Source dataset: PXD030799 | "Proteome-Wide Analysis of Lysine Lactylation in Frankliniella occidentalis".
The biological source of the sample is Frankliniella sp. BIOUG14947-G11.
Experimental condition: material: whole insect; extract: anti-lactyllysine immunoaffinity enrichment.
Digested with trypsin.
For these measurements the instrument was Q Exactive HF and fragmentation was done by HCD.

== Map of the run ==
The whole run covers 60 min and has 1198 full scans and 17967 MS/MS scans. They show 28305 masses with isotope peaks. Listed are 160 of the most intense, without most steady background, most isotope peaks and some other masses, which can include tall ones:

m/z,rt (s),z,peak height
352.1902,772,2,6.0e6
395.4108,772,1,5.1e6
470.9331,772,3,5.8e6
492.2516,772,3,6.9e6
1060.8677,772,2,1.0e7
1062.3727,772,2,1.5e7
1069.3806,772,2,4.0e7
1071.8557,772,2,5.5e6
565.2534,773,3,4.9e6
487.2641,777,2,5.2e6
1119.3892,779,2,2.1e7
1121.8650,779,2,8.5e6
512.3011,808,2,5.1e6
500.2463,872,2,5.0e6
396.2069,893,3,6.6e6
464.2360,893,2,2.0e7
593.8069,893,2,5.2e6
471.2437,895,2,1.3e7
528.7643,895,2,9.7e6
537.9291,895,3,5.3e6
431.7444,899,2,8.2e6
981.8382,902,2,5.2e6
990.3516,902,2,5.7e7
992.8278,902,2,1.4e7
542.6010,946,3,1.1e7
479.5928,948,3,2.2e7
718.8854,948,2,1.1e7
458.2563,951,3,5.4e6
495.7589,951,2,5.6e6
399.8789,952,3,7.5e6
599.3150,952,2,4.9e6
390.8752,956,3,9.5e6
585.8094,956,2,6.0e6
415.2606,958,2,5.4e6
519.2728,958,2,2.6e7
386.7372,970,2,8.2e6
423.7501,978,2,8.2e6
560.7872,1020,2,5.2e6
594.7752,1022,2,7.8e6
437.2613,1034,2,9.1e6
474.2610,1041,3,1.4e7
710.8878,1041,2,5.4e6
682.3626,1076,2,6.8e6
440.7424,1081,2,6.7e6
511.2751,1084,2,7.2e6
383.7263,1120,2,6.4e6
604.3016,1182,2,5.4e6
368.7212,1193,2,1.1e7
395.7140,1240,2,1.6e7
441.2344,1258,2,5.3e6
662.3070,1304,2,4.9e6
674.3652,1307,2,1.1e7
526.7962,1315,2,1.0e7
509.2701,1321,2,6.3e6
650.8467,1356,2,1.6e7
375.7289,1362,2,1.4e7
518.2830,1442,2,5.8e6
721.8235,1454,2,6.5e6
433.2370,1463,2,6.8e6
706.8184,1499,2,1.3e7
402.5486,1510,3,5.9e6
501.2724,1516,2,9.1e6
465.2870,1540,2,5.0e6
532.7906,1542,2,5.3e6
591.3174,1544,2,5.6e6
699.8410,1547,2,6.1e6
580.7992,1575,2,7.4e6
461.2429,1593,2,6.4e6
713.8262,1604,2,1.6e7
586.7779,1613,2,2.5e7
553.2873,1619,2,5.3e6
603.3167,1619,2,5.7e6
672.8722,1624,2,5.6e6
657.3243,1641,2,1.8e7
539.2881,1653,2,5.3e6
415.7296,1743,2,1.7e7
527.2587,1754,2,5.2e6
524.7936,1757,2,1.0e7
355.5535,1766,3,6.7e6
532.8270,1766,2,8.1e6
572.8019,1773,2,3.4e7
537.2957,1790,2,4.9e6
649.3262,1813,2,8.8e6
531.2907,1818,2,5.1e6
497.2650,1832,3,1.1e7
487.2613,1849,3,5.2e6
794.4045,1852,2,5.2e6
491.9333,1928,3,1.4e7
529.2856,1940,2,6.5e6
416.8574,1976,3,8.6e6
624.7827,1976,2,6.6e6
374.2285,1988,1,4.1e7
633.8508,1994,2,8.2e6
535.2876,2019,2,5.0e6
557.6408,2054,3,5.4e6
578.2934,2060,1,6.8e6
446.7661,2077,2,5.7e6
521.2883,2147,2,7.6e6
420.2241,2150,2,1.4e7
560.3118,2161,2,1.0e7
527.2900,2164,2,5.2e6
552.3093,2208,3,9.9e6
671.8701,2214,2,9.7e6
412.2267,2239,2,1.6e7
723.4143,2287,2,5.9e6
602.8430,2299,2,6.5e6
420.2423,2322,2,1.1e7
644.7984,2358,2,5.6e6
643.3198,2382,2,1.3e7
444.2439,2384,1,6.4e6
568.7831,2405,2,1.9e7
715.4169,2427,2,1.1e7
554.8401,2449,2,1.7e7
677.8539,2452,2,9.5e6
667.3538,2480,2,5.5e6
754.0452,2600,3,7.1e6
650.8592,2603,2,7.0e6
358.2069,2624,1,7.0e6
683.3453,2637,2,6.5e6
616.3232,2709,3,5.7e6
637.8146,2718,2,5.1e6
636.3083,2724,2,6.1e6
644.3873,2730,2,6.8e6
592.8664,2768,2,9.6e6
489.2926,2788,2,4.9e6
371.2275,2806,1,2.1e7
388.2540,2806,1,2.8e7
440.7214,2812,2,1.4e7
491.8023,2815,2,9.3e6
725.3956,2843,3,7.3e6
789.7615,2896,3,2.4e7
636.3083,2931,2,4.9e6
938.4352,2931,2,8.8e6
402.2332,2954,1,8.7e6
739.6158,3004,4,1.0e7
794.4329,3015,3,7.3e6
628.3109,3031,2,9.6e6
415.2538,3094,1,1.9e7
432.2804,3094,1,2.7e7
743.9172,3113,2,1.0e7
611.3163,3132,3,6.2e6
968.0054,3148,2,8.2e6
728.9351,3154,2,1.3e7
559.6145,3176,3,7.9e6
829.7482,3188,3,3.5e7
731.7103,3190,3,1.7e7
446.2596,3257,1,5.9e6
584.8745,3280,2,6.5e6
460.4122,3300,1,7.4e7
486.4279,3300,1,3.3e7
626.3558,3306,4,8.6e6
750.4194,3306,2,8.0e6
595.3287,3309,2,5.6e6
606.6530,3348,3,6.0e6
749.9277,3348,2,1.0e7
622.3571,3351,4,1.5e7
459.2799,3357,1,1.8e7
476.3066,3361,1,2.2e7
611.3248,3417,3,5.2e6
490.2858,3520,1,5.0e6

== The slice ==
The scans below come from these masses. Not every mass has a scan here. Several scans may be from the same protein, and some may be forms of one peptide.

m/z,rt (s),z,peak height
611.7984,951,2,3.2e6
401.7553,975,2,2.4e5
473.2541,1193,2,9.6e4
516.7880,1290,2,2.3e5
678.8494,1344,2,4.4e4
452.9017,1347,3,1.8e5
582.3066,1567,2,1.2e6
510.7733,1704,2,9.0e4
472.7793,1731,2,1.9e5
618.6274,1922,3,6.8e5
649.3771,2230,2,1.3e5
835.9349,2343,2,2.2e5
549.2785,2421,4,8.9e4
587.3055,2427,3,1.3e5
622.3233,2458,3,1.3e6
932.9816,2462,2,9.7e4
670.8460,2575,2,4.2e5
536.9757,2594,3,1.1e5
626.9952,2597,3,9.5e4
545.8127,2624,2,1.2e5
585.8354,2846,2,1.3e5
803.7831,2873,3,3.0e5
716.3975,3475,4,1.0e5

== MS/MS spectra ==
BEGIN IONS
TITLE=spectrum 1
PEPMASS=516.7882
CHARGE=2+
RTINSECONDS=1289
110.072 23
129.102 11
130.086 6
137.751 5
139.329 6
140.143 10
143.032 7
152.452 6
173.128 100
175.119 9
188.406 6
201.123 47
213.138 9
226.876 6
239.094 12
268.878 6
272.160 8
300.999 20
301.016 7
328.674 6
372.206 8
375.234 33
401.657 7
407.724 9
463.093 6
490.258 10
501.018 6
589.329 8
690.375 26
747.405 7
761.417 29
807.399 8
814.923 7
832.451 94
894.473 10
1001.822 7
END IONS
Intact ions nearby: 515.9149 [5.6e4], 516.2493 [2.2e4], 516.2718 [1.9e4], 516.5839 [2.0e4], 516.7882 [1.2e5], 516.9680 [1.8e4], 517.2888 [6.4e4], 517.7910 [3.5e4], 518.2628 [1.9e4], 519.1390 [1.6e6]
Annotated peaks:
- 175.119: y1
- 375.234: y2
- 490.258: y3
- 589.329: y4
- 690.375: y5
- 761.417: y6
- 832.451: y7
- 201.123: b2
- 272.160: b3
- 372.206: y6-18(2+)
- 407.724: y7-18(2+)
- 173.128: a2
Putative IDs:
#1 TVAATVDK(+72.02)R | highly likely, 90%
From: 60S ribosomal protein L36 (LOC113218282, A0A6J1TS79, Frankliniella occidentalis)

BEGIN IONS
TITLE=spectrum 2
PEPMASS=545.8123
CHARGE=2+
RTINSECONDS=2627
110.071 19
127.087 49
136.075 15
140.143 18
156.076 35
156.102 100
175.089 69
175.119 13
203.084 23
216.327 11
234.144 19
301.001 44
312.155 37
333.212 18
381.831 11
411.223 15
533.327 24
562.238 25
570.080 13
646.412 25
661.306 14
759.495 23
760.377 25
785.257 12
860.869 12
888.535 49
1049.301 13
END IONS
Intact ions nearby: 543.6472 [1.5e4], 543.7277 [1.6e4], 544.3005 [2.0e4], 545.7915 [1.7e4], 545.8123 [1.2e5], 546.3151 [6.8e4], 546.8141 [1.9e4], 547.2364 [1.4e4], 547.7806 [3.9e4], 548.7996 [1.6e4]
Annotated peaks:
- 234.144: y2
- 333.212: y3
- 533.327: y4
- 646.412: y5
- 759.495: y6
- 888.535: y7
- 203.084: b2
- 175.089: a2
Putative IDs:
#1 AMELLK(+72.02)VSK | highly likely, 90%
From: 60S ribosomal protein L36 (LOC113218282, A0A6J1TS79, Frankliniella occidentalis)

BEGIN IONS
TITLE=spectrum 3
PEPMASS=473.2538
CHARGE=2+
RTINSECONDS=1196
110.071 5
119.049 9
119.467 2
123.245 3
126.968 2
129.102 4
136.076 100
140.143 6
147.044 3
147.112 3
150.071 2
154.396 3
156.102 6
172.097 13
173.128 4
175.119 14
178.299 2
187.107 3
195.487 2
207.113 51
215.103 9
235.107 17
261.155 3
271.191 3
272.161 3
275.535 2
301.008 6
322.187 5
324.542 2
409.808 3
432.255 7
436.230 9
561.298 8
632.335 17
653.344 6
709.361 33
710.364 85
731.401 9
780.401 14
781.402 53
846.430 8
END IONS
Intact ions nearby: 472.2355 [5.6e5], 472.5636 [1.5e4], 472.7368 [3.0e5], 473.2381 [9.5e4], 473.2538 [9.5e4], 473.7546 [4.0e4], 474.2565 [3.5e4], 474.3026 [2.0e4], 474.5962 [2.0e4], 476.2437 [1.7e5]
Annotated peaks:
- 175.119: y1
- 432.255: y3
- 561.298: y4
- 632.335: y5
- 731.401: y6
- 846.430: y7
- 215.103: b2
- 187.107: a2
Putative IDs:
#1 VDVAEGK(+72.02)R | about even, 40%
From: Eukaryotic translation initiation factor 4H (LOC113207117, A0A9C6U661, Frankliniella occidentalis), if the peptide is right

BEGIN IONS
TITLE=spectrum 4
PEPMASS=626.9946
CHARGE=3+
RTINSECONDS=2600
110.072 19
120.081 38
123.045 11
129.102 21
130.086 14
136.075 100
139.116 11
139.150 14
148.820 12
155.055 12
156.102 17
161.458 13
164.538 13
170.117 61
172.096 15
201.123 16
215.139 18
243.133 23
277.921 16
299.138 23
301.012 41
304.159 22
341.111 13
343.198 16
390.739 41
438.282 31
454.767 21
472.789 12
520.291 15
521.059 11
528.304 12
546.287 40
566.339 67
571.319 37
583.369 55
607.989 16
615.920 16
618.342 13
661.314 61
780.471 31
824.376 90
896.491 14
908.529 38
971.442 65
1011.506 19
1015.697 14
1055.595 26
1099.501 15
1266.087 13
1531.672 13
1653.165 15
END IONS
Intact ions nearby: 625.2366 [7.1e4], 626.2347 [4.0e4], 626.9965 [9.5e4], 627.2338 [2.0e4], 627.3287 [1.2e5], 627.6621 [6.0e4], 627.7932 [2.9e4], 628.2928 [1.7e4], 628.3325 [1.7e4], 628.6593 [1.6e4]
Annotated peaks:
- 304.159: y2
- 546.287: y4
- 661.314: y5
- 824.376: y6
- 971.442: y7
- 1099.501: y8
- 438.282: b4
- 566.339: b5
- 780.471: b6
- 390.739: b6(2+)
- 908.529: b7
- 454.767: b7(2+)
- 1055.595: b8
- 528.304: b8(2+)
- 215.139: internal IE-28
- 243.133: internal IE
- 343.198: internal QK(+86.04)
- 120.081: imm F
- 136.075: imm Y
Putative IDs:
#1 RPAIQK(+86.04)QFYDIEER | highly likely, 90%
From: Circadian locomoter output cycles protein kaput-like (LOC113214214, A0A9C6XWF6, Frankliniella occidentalis)

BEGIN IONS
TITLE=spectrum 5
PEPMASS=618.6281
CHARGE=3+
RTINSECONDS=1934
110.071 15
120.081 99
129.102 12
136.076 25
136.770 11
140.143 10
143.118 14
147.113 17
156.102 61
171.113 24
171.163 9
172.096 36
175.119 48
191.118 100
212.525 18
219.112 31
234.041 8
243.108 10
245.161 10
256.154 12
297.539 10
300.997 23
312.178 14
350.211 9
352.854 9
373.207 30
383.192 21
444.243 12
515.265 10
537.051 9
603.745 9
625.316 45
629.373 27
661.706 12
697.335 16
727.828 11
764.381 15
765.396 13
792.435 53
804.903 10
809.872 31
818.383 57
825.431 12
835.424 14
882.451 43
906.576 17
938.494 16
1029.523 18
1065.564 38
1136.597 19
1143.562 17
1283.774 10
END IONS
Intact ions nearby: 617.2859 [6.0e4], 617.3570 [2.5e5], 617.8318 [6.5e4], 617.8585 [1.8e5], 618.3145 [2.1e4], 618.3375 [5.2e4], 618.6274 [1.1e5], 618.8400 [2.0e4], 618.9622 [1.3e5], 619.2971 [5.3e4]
Annotated peaks:
- 175.119: y1
- 312.178: y2
- 625.316: y6
- 825.431: y7
- 882.451: y8
- 1029.523: y9
- 515.265: y9(2+)
- 1143.562: y10
- 697.335: y12(2+)
- 818.383: y15(2+)
- 219.112: b2
- 809.872: y15-17(2+)
- 727.828: b14-17(2+)
- 191.118: a2
- 243.108: internal GGQ
- 110.071: imm H
- 120.081: imm F
- 136.076: imm Y
Putative IDs:
#1 AFGGQSYNFGK(+72.02)GGQAHR | highly likely, 90%
From: Succinate dehydrogenase [ubiquinone] flavoprotein subunit, mitochondrial (LOC113214732, A0A6J1T8T5, Frankliniella occidentalis)

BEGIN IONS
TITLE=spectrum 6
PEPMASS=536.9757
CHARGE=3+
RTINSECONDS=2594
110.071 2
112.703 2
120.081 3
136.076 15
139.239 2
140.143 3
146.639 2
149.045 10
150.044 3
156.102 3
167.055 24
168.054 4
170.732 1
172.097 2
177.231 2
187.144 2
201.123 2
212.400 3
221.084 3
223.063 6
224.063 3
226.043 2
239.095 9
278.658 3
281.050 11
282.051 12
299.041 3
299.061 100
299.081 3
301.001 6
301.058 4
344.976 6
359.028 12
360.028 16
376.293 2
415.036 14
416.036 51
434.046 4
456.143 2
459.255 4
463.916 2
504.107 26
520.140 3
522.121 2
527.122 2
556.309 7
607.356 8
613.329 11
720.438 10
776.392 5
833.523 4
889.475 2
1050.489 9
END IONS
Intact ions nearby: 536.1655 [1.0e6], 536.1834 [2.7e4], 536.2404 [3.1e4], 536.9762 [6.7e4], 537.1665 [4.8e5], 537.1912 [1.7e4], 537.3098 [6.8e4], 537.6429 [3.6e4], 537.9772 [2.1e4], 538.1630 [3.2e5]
Annotated peaks:
- 459.255: y5
- 556.309: y6
- 278.658: y6(2+)
- 613.329: y7
- 776.392: y8
- 889.475: y9
- 607.356: b5
- 720.438: b6
- 833.523: b7
- 110.071: imm H
- 136.076: imm Y
Putative IDs:
#1 HVK(+72.02)GILLYGPPGTGK | less likely, 35%
From: Vesicle-fusing ATPase (LOC113210166, A0A6J1SWU1, Frankliniella occidentalis), if the peptide is right

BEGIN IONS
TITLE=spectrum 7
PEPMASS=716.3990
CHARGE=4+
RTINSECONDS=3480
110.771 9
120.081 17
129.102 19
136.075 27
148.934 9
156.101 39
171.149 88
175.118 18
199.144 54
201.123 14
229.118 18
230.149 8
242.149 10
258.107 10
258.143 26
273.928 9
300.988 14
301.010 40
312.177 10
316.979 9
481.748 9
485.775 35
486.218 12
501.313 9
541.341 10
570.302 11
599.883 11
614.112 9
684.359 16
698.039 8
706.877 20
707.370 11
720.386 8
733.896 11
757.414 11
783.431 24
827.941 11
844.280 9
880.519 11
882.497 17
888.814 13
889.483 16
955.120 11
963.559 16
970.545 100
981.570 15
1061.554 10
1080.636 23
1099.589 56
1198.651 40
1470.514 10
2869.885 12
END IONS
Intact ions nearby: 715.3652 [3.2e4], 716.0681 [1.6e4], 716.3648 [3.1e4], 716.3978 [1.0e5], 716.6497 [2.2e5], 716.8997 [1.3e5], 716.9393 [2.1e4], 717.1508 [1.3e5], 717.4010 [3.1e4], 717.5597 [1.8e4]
Annotated peaks:
- 175.118: y1
- 312.177: y2
- 970.545: y7
- 485.775: y7(2+)
- 1099.589: y8
- 1198.651: y9
- 706.877: y11(2+)
- 827.941: y13(2+)
- 888.814: y22(3+)
- 199.144: b2
- 541.341: b5
- 880.519: b8
- 981.570: b9
- 1080.636: b10
- 783.431: b14(2+)
- 882.497: b16(2+)
- 963.559: b9-18
- 171.149: a2
- 201.123: internal TV
- 229.118: internal ID
- 258.107: internal QE
- 486.218: internal QEID
- 120.081: imm F
Putative IDs:
#1 VVVSRPIETVQEIDVVEPFTK(+72.02)IHR | highly likely, 90%
From: Circadian locomoter output cycles protein kaput-like (LOC113214214, A0A9C6XWF6, Frankliniella occidentalis)

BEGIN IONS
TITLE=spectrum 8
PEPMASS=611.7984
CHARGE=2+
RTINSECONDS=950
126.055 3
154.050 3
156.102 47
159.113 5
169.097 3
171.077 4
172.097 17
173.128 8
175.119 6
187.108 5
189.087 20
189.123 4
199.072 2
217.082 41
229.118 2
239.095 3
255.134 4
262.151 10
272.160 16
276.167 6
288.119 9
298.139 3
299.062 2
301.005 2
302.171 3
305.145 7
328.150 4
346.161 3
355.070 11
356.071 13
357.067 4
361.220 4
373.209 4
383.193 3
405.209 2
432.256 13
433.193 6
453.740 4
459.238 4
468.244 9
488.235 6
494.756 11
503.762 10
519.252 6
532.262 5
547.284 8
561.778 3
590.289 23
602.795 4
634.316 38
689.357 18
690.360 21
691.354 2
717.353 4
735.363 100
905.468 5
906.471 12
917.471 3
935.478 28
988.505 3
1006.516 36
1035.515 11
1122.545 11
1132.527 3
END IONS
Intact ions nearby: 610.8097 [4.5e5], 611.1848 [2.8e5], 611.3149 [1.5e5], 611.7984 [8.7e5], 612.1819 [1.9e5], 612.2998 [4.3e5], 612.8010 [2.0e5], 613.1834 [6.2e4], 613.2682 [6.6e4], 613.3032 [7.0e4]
Annotated peaks:
- 175.119: y1
- 262.151: y2
- 361.220: y3
- 432.256: y4
- 547.284: y5
- 634.316: y6
- 735.363: y7
- 935.478: y8
- 468.244: y8(2+)
- 1006.516: y9
- 503.762: y9(2+)
- 217.082: b2
- 288.119: b3
- 488.235: b4
- 717.353: y7-18
- 917.471: y8-18
- 459.238: y8-18(2+)
- 988.505: y9-18
- 494.756: y9-18(2+)
- 199.072: b2-18
- 189.087: a2
- 602.795: p-18(2+)
- 159.113: internal VS-28
- 169.097: internal VS-18
- 187.108: internal VS
- 272.160: internal AK(+72.02)
- 302.171: internal K(+72.02)T
- 373.209: internal AK(+72.02)T
Putative IDs:
#1 SEAK(+72.02)TSDAVSR | highly likely, 90%
From: Succinate dehydrogenase [ubiquinone] flavoprotein subunit, mitochondrial (LOC113214732, A0A6J1T8T5, Frankliniella occidentalis)

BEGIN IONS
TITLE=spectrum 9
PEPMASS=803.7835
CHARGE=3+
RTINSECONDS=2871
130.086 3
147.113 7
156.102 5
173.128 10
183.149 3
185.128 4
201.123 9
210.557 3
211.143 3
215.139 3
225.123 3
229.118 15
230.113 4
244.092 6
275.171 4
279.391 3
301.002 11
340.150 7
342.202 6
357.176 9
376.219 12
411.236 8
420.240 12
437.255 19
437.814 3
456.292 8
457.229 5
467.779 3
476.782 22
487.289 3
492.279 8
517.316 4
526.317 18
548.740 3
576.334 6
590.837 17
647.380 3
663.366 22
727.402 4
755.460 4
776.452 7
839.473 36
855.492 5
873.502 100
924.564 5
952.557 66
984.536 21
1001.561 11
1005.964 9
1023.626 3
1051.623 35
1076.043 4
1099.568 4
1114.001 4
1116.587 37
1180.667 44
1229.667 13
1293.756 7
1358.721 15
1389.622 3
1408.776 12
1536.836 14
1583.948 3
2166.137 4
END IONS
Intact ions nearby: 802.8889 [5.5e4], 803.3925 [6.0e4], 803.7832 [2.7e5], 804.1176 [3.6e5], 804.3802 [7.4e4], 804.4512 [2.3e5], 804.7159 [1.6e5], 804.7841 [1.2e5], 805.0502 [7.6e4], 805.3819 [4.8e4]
Annotated peaks:
- 147.113: y1
- 275.171: y2
- 376.219: y3
- 576.334: y4
- 663.366: y5
- 776.452: y6
- 873.502: y7
- 437.255: y7(2+)
- 1001.561: y8
- 1116.587: y9
- 1229.667: y10
- 1358.721: y11
- 201.123: b2
- 456.292: b4
- 839.473: b9
- 420.240: b9(2+)
- 952.557: b10
- 476.782: b10(2+)
- 1051.623: b11
- 526.317: b11(2+)
- 1180.667: b12
- 590.837: b12(2+)
- 1293.756: b13
- 647.380: b13(2+)
- 1408.776: b14
- 1536.836: b15
- 130.086: y1-17
- 855.492: y7-18
- 984.536: y8-17
- 492.279: y8-18(2+)
- 1099.568: y9-17
- 411.236: b9-18(2+)
- 467.779: b10-18(2+)
- 517.316: b11-18(2+)
- 173.128: a2
- 924.564: a10
- 1023.626: a11
- 183.149: internal PL-28
- 185.128: internal AL
- 211.143: internal PL
- 229.118: internal VE
- 230.113: internal TQ
- 244.092: internal DQ
- 342.202: internal LVE
- 357.176: internal LDQ
- 457.229: internal VELD
- 727.402: internal PLSK(+72.02)TQ
Putative IDs:
#1 TVVRPAGSALVELDQPLSK(+72.02)TQK | highly likely, 90%
From: Circadian locomoter output cycles protein kaput-like (LOC113214214, A0A9C6XWF6, Frankliniella occidentalis)

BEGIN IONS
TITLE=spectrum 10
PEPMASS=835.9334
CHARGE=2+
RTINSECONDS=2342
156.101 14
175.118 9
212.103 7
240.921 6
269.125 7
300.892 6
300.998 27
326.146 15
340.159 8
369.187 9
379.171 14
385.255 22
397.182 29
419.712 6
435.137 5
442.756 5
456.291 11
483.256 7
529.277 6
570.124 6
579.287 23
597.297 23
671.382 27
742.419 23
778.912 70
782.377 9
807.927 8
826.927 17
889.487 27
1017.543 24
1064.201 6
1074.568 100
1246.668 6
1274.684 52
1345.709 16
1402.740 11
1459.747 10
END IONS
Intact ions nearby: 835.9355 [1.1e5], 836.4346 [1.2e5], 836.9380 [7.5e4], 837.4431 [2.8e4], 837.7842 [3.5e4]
Annotated peaks:
- 175.118: y1
- 385.255: y3
- 456.291: y4
- 671.382: y7
- 742.419: y8
- 889.487: y9
- 1017.543: y11
- 1074.568: y12
- 1274.684: y13
- 1345.709: y14
- 1402.740: y15
- 778.912: y17(2+)
- 212.103: b3
- 269.125: b4
- 326.146: b5
- 397.182: b6
- 597.297: b7
- 782.377: b10
- 529.277: y12-17(2+)
- 379.171: b6-18
- 579.287: b7-18
- 369.187: a6
- 826.927: p-18(2+)
- 483.256: internal PGGAK(+72.02)
Putative IDs:
#1 GGPGGAK(+72.02)GGAFAGASAPIR | highly likely, 90%
From: PDZ and LIM domain protein Zasp isoform X1 (LOC113218471, A0A9C6XUA9, Frankliniella occidentalis)

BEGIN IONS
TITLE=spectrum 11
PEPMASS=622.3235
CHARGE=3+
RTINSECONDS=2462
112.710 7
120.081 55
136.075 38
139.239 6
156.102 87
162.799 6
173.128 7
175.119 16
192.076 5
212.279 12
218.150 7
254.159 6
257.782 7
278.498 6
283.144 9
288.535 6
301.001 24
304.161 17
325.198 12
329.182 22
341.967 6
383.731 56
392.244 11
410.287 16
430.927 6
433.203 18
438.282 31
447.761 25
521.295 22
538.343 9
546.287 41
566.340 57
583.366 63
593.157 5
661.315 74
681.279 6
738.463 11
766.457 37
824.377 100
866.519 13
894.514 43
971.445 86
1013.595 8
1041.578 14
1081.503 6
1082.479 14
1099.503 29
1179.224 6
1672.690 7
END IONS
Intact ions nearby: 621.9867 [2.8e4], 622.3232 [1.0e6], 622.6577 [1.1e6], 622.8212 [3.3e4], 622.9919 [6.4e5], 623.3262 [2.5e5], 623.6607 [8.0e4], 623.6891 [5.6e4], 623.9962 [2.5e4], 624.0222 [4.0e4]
Against scan 4, the neutral mass is about 14.01 Da lighter. Recurring here: scan 4's b4, b5, y2, y4, y5, y6, y7 and y8. Moved by the same mass, divided by the ion's charge: that scan's b6 to 766.457, b6(2+) to 383.731, b7 to 894.514, b7(2+) to 447.761, b8 to 1041.578.
Annotated peaks:
- 175.119: y1
- 304.161: y2
- 433.203: y3
- 546.287: y4
- 661.315: y5
- 824.377: y6
- 971.445: y7
- 1099.503: y8
- 254.159: b2
- 325.198: b3
- 438.282: b4
- 566.340: b5
- 766.457: b6
- 383.731: b6(2+)
- 894.514: b7
- 447.761: b7(2+)
- 1041.578: b8
- 521.295: b8(2+)
- 1081.503: y8-18
- 1082.479: y8-17
- 410.287: a4
- 538.343: a5
- 738.463: a6
- 866.519: a7
- 329.182: internal QK(+72.02)
- 120.081: imm F
- 136.075: imm Y
Putative IDs:
#1 RPAIQK(+72.02)QFYDIEER | highly likely, 90%
From: Circadian locomoter output cycles protein kaput-like (LOC113214214, A0A9C6XWF6, Frankliniella occidentalis)

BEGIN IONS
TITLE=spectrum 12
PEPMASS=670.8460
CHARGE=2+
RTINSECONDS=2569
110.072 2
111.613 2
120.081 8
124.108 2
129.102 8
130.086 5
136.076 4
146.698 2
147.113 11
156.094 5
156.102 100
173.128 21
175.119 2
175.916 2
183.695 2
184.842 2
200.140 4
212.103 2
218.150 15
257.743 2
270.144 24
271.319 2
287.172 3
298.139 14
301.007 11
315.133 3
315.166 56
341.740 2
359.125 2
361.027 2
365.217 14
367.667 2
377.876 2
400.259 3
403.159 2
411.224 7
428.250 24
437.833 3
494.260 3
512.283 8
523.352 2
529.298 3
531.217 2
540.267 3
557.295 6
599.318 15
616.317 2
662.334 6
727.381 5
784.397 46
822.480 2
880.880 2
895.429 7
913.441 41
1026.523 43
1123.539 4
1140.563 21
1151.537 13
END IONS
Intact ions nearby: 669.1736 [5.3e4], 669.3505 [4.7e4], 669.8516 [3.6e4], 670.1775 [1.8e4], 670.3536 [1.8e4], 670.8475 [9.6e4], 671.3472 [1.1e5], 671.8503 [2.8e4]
Annotated peaks:
- 147.113: y1
- 218.150: y2
- 365.217: y3
- 512.283: y4
- 599.318: y5
- 727.381: y6
- 784.397: y7
- 913.441: y8
- 1026.523: y9
- 1140.563: y10
- 315.166: b2
- 428.250: b3
- 557.295: b4
- 1123.539: b9
- 129.102: y1-18
- 130.086: y1-17
- 200.140: y2-18
- 895.429: y8-18
- 298.139: b2-17
- 411.224: b3-17
- 540.267: b4-17
- 173.128: a1
- 287.172: a2
- 400.259: a3
- 529.298: a4
- 662.334: p-17(2+)
- 120.081: imm F
Putative IDs:
#1 K(+72.02)NLEGQSFFAK | highly likely, 90%
From: PDZ and LIM domain protein Zasp isoform X1 (LOC113218471, A0A9C6XUA9, Frankliniella occidentalis)

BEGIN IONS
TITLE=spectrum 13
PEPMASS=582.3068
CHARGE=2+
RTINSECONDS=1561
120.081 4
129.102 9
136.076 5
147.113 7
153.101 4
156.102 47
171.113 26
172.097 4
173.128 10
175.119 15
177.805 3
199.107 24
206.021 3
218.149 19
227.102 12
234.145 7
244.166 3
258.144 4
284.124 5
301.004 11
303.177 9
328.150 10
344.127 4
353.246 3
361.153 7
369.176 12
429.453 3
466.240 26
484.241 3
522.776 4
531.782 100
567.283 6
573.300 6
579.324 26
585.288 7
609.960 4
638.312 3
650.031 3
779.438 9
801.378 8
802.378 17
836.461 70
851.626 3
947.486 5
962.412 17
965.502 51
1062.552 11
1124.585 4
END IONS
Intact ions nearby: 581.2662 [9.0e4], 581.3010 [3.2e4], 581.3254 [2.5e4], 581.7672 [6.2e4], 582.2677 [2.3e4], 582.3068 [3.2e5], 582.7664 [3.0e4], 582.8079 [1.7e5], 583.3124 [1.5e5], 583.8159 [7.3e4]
Annotated peaks:
- 175.119: y1
- 303.177: y2
- 466.240: y3
- 579.324: y4
- 779.438: y5
- 836.461: y6
- 965.502: y7
- 1062.552: y8
- 531.782: y8(2+)
- 199.107: b2
- 328.150: b3
- 585.288: b5
- 947.486: y7-18
- 522.776: y8-18(2+)
- 171.113: a2
- 573.300: p-18(2+)
- 227.102: internal PE
- 258.144: internal GK(+72.02)
- 284.124: internal PEG
- 484.241: internal PEGK(+72.02)
- 136.076: imm Y
Putative IDs:
#1 TPEGK(+72.02)IYQR | highly likely, 90%
From: Succinate dehydrogenase [ubiquinone] flavoprotein subunit, mitochondrial (LOC113214732, A0A6J1T8T5, Frankliniella occidentalis)

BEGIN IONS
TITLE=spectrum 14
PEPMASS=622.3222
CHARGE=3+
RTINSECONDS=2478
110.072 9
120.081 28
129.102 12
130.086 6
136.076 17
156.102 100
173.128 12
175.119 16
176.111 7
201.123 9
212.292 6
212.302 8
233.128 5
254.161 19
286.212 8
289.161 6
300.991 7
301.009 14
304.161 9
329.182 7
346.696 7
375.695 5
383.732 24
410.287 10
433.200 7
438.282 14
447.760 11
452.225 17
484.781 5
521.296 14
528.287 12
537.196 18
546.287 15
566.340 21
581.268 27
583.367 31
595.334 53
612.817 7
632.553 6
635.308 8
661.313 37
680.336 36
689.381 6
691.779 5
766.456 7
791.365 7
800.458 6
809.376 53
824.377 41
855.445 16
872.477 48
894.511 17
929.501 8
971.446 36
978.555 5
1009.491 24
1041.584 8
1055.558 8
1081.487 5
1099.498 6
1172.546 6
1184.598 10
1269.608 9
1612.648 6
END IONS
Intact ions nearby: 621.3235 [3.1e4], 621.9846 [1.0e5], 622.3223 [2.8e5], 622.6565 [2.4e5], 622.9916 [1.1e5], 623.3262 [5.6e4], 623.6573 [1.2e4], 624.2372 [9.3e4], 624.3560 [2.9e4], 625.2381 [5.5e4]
Same precursor as scan 11 and at about the same time. Recurring here: that scan's y1, y2, y3, y4, y5, y6, y7 and y8.
Annotated peaks:
- 175.119: y1
- 304.161: y2
- 433.200: y3
- 546.287: y4
- 661.313: y5
- 824.377: y6
- 971.446: y7
- 1099.498: y8
- 254.161: b2
- 438.282: b4
- 566.340: b5
- 766.456: b6
- 383.732: b6(2+)
- 894.511: b7
- 447.760: b7(2+)
- 1041.584: b8
- 521.296: b8(2+)
- 1081.487: y8-18
- 410.287: a4
- 120.081: imm F
- 136.076: imm Y
Putative IDs:
#1 RPAIQK(+72.02)QFYDIEER | highly likely, 90%
From: Circadian locomoter output cycles protein kaput-like (LOC113214214, A0A9C6XWF6, Frankliniella occidentalis)

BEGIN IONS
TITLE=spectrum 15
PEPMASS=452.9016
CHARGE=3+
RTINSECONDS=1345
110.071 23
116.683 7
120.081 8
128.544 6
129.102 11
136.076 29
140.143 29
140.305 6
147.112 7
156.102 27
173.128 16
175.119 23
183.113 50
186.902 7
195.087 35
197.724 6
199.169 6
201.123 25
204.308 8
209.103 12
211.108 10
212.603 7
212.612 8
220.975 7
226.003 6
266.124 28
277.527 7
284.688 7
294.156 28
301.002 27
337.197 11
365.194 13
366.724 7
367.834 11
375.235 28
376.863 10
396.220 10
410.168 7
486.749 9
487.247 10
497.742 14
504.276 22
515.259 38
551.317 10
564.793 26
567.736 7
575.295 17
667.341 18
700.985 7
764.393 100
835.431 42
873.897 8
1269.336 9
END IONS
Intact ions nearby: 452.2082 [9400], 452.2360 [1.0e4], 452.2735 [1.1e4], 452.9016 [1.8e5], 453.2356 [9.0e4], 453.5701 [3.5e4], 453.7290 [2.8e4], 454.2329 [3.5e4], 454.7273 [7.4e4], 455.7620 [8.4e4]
Annotated peaks:
- 175.119: y1
- 375.235: y2
- 504.276: y3
- 667.341: y4
- 764.393: y5
- 835.431: y6
- 486.749: y7(2+)
- 515.259: y8(2+)
- 564.793: y9(2+)
- 376.863: y9(3+)
- 487.247: y3-17
- 211.108: b2-18
- 575.295: b6-18
- 201.123: a2
- 195.087: internal GH
- 209.103: internal HA
- 266.124: internal GHA
- 294.156: internal VGH
- 365.194: internal VGHA
- 110.071: imm H
- 136.076: imm Y
Putative IDs:
#1 EVVGHAPYEK(+72.02)R | highly likely, 90%
From: 60S ribosomal protein L36 (LOC113218282, A0A6J1TS79, Frankliniella occidentalis)

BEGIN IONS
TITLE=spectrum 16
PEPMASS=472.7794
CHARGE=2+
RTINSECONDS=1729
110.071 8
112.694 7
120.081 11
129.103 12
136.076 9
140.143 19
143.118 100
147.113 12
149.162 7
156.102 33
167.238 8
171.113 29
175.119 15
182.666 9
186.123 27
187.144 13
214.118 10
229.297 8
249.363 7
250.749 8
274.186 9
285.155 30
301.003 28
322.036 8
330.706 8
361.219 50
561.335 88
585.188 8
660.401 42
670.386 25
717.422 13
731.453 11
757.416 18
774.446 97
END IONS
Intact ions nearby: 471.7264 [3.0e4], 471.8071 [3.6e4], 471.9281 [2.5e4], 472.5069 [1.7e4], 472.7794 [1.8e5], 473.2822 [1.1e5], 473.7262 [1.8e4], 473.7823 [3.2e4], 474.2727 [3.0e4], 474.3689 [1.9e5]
Annotated peaks:
- 175.119: y1
- 274.186: y2
- 361.219: y3
- 561.335: y4
- 660.401: y5
- 330.706: y5(2+)
- 774.446: y6
- 171.113: b2
- 285.155: b3
- 757.416: y6-17
- 143.118: a2
- 186.123: internal NV-28
- 214.118: internal NV
Putative IDs:
#1 GLNVK(+72.02)SVR | highly likely, 90%
From: Eukaryotic translation initiation factor 4H (LOC113207117, A0A9C6U661, Frankliniella occidentalis)

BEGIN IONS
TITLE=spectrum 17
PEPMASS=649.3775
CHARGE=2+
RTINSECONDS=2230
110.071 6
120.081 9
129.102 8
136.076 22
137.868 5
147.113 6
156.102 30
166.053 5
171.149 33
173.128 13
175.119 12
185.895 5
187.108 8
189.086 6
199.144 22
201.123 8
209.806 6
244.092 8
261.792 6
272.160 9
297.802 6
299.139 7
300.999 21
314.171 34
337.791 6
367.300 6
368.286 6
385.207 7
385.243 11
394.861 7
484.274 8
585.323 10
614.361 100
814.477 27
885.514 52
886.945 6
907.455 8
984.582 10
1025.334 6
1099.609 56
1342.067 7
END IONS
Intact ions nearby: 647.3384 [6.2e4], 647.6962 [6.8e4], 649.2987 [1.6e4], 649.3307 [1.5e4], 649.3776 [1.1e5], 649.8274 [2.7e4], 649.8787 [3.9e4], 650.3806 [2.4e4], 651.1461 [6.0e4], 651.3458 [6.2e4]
Annotated peaks:
- 175.119: y1
- 614.361: y6
- 814.477: y7
- 885.514: y8
- 984.582: y9
- 1099.609: y10
- 199.144: b2
- 314.171: b3
- 484.274: b5
- 171.149: a2
- 272.160: internal AK(+72.02)
- 385.207: internal VDVA
Putative IDs:
#1 VVDVAK(+72.02)PAVATR | highly likely, 90%
From: Circadian locomoter output cycles protein kaput-like (LOC113214214, A0A9C6XWF6, Frankliniella occidentalis)

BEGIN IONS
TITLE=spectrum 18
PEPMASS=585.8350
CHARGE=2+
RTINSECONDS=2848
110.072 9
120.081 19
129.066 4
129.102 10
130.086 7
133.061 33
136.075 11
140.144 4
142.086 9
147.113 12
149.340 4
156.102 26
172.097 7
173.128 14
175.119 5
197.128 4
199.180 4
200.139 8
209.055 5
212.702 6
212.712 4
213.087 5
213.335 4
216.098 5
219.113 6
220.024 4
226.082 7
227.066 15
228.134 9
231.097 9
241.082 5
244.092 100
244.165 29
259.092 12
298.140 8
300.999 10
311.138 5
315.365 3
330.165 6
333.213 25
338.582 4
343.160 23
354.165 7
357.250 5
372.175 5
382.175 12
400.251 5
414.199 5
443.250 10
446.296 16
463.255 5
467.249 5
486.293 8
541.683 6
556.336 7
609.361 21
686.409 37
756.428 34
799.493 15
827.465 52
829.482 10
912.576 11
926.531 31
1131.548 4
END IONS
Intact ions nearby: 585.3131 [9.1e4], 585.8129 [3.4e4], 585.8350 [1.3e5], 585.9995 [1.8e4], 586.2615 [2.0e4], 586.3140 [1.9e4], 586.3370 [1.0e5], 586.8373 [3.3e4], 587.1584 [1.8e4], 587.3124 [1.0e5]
Annotated peaks:
- 147.113: y1
- 244.165: y2
- 357.250: y3
- 486.293: y4
- 686.409: y5
- 799.493: y6
- 400.251: y6(2+)
- 912.576: y7
- 259.092: b2
- 372.175: b3
- 129.102: y1-18
- 130.086: y1-17
- 241.082: b2-18
- 354.165: b3-18
- 467.249: b4-18
- 231.097: a2
- 443.250: internal LK(+72.02)E
- 556.336: internal ELLK(+72.02)
Putative IDs:
#1 EELLK(+72.02)EIPK | highly likely, 90%
From: D-3-phosphoglycerate dehydrogenase isoform X1 (LOC113214055, A0A9C6WY93, Frankliniella occidentalis)

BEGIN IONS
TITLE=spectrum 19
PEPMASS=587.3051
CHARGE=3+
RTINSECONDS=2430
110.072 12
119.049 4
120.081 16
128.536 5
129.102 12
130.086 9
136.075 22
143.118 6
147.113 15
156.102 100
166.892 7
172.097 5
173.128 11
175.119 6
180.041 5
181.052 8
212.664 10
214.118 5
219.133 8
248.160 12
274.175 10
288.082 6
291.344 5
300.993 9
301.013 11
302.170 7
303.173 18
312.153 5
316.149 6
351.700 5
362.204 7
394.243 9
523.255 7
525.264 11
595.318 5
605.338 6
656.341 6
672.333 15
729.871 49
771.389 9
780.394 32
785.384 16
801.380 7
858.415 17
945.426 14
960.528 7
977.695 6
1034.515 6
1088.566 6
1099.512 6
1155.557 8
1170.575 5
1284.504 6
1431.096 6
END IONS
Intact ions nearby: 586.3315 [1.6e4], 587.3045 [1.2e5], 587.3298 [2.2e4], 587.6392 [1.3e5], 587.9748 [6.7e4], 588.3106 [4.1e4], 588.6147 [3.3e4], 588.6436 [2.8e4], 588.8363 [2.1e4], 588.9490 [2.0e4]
Annotated peaks:
- 147.113: y1
- 248.160: y2
- 362.204: y3
- 525.264: y4
- 672.333: y5
- 801.380: y6
- 945.426: y8
- 1155.557: y10
- 656.341: y11(2+)
- 729.871: y12(2+)
- 780.394: y13(2+)
- 302.170: b2
- 605.338: b4
- 303.173: b4(2+)
- 351.700: b5(2+)
- 1088.566: b9
- 129.102: y1-18
- 130.086: y1-17
- 771.389: y13-18(2+)
- 173.128: a1
- 274.175: a2
- 120.081: imm F
- 136.075: imm Y
Putative IDs:
#1 K(+72.02)TFRPIGSEFYNTK | highly likely, 90%
From: Uncharacterized protein LOC113201998 (LOC113201998, A0A6J1RTY0, Frankliniella occidentalis)

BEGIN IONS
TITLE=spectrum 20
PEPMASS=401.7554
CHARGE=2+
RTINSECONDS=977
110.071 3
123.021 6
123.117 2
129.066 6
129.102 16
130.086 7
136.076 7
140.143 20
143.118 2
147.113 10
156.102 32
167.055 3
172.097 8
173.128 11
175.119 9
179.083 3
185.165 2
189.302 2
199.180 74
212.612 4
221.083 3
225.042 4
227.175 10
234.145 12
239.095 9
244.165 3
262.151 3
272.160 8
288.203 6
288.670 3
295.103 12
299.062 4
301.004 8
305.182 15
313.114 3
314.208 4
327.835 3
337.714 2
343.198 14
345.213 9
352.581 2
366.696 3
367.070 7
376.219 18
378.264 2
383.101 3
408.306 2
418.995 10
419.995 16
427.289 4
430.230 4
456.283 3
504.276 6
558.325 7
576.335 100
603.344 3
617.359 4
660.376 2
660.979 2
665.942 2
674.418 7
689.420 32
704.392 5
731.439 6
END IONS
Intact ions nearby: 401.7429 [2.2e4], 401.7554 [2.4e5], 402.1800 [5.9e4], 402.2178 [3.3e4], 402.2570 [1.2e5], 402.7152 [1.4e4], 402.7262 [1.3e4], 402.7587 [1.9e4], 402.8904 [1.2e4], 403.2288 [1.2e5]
Annotated peaks:
- 147.113: y1
- 234.145: y2
- 305.182: y3
- 376.219: y4
- 576.335: y5
- 288.670: y5(2+)
- 689.420: y6
- 345.213: y6(2+)
- 227.175: b2
- 427.289: b3
- 129.102: y1-18
- 130.086: y1-17
- 558.325: y5-18
- 199.180: a2
- 244.165: internal K(+72.02)A-28
- 272.160: internal K(+72.02)A
- 314.208: internal IK(+72.02)
- 343.198: internal K(+72.02)AA
- 430.230: internal K(+72.02)AAS
- 456.283: internal IK(+72.02)AA
Putative IDs:
#1 LIK(+72.02)AASK | highly likely, 85%
From: Vesicle-fusing ATPase (LOC113210166, A0A6J1SWU1, Frankliniella occidentalis)

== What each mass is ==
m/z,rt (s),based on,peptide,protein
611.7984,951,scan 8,SEAK(+72.02)TSDAVSR,"Succinate dehydrogenase [ubiquinone] flavoprotein subunit, mitochondrial (A0A6J1T8T5)"
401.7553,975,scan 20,LIK(+72.02)AASK,Vesicle-fusing ATPase (A0A6J1SWU1)
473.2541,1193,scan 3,VDVAEGK(+72.02)R (only a guess),"Eukaryotic translation initiation factor 4H (A0A9C6U661), if the peptide is right"
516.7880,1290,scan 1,TVAATVDK(+72.02)R,60S ribosomal protein L36 (A0A6J1TS79)
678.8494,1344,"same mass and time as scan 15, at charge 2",EVVGHAPYEK(+72.02)R,60S ribosomal protein L36 (A0A6J1TS79)
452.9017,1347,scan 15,EVVGHAPYEK(+72.02)R,60S ribosomal protein L36 (A0A6J1TS79)
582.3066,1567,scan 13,TPEGK(+72.02)IYQR,"Succinate dehydrogenase [ubiquinone] flavoprotein subunit, mitochondrial (A0A6J1T8T5)"
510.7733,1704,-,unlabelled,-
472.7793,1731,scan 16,GLNVK(+72.02)SVR,Eukaryotic translation initiation factor 4H (A0A9C6U661)
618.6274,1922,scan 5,AFGGQSYNFGK(+72.02)GGQAHR,"Succinate dehydrogenase [ubiquinone] flavoprotein subunit, mitochondrial (A0A6J1T8T5)"
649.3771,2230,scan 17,VVDVAK(+72.02)PAVATR,Circadian locomoter output cycles protein kaput-like (A0A9C6XWF6)
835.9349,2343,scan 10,GGPGGAK(+72.02)GGAFAGASAPIR,PDZ and LIM domain protein Zasp isoform X1 (A0A9C6XUA9)
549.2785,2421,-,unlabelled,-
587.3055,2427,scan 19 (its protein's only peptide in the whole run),K(+72.02)TFRPIGSEFYNTK,Uncharacterized protein LOC113201998 (A0A6J1RTY0) (rests on one peptide)
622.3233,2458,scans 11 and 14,RPAIQK(+72.02)QFYDIEER,Circadian locomoter output cycles protein kaput-like (A0A9C6XWF6)
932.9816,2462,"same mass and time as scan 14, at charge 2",RPAIQK(+72.02)QFYDIEER,Circadian locomoter output cycles protein kaput-like (A0A9C6XWF6)
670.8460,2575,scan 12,K(+72.02)NLEGQSFFAK,PDZ and LIM domain protein Zasp isoform X1 (A0A9C6XUA9)
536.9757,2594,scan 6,HVK(+72.02)GILLYGPPGTGK (only a guess),"Vesicle-fusing ATPase (A0A6J1SWU1), if the peptide is right"
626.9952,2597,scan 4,RPAIQK(+86.04)QFYDIEER,Circadian locomoter output cycles protein kaput-like (A0A9C6XWF6)
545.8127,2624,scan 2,AMELLK(+72.02)VSK,60S ribosomal protein L36 (A0A6J1TS79)
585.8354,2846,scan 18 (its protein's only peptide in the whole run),EELLK(+72.02)EIPK,D-3-phosphoglycerate dehydrogenase isoform X1 (A0A9C6WY93) (rests on one peptide)
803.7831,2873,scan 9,TVVRPAGSALVELDQPLSK(+72.02)TQK,Circadian locomoter output cycles protein kaput-like (A0A9C6XWF6)
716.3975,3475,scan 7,VVVSRPIETVQEIDVVEPFTK(+72.02)IHR,Circadian locomoter output cycles protein kaput-like (A0A9C6XWF6)

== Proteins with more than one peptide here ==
- Scans 1, 2 and 15: 3 peptides of 60S ribosomal protein L36 (LOC113218282, A0A6J1TS79, Frankliniella occidentalis). These scans cover residues 25-33 and 58-77 of its 114 residues.
- Scans 4, 7, 9, 11, 14 and 17: 4 peptides of Circadian locomoter output cycles protein kaput-like (LOC113214214, A0A9C6XWF6, Frankliniella occidentalis). These scans cover residues 124-135, 141-176 and 442-465 of its 502 residues.
- Scans 5, 8 and 13: 3 peptides of Succinate dehydrogenase [ubiquinone] flavoprotein subunit, mitochondrial (LOC113214732, A0A6J1T8T5, Frankliniella occidentalis). These scans cover residues 41-51 and 161-186 of its 661 residues.
- Scans 10 and 12: 2 peptides of PDZ and LIM domain protein Zasp isoform X1 (LOC113218471, A0A9C6XUA9, Frankliniella occidentalis). These scans cover residues 590-608 and 779-789 of its 800 residues.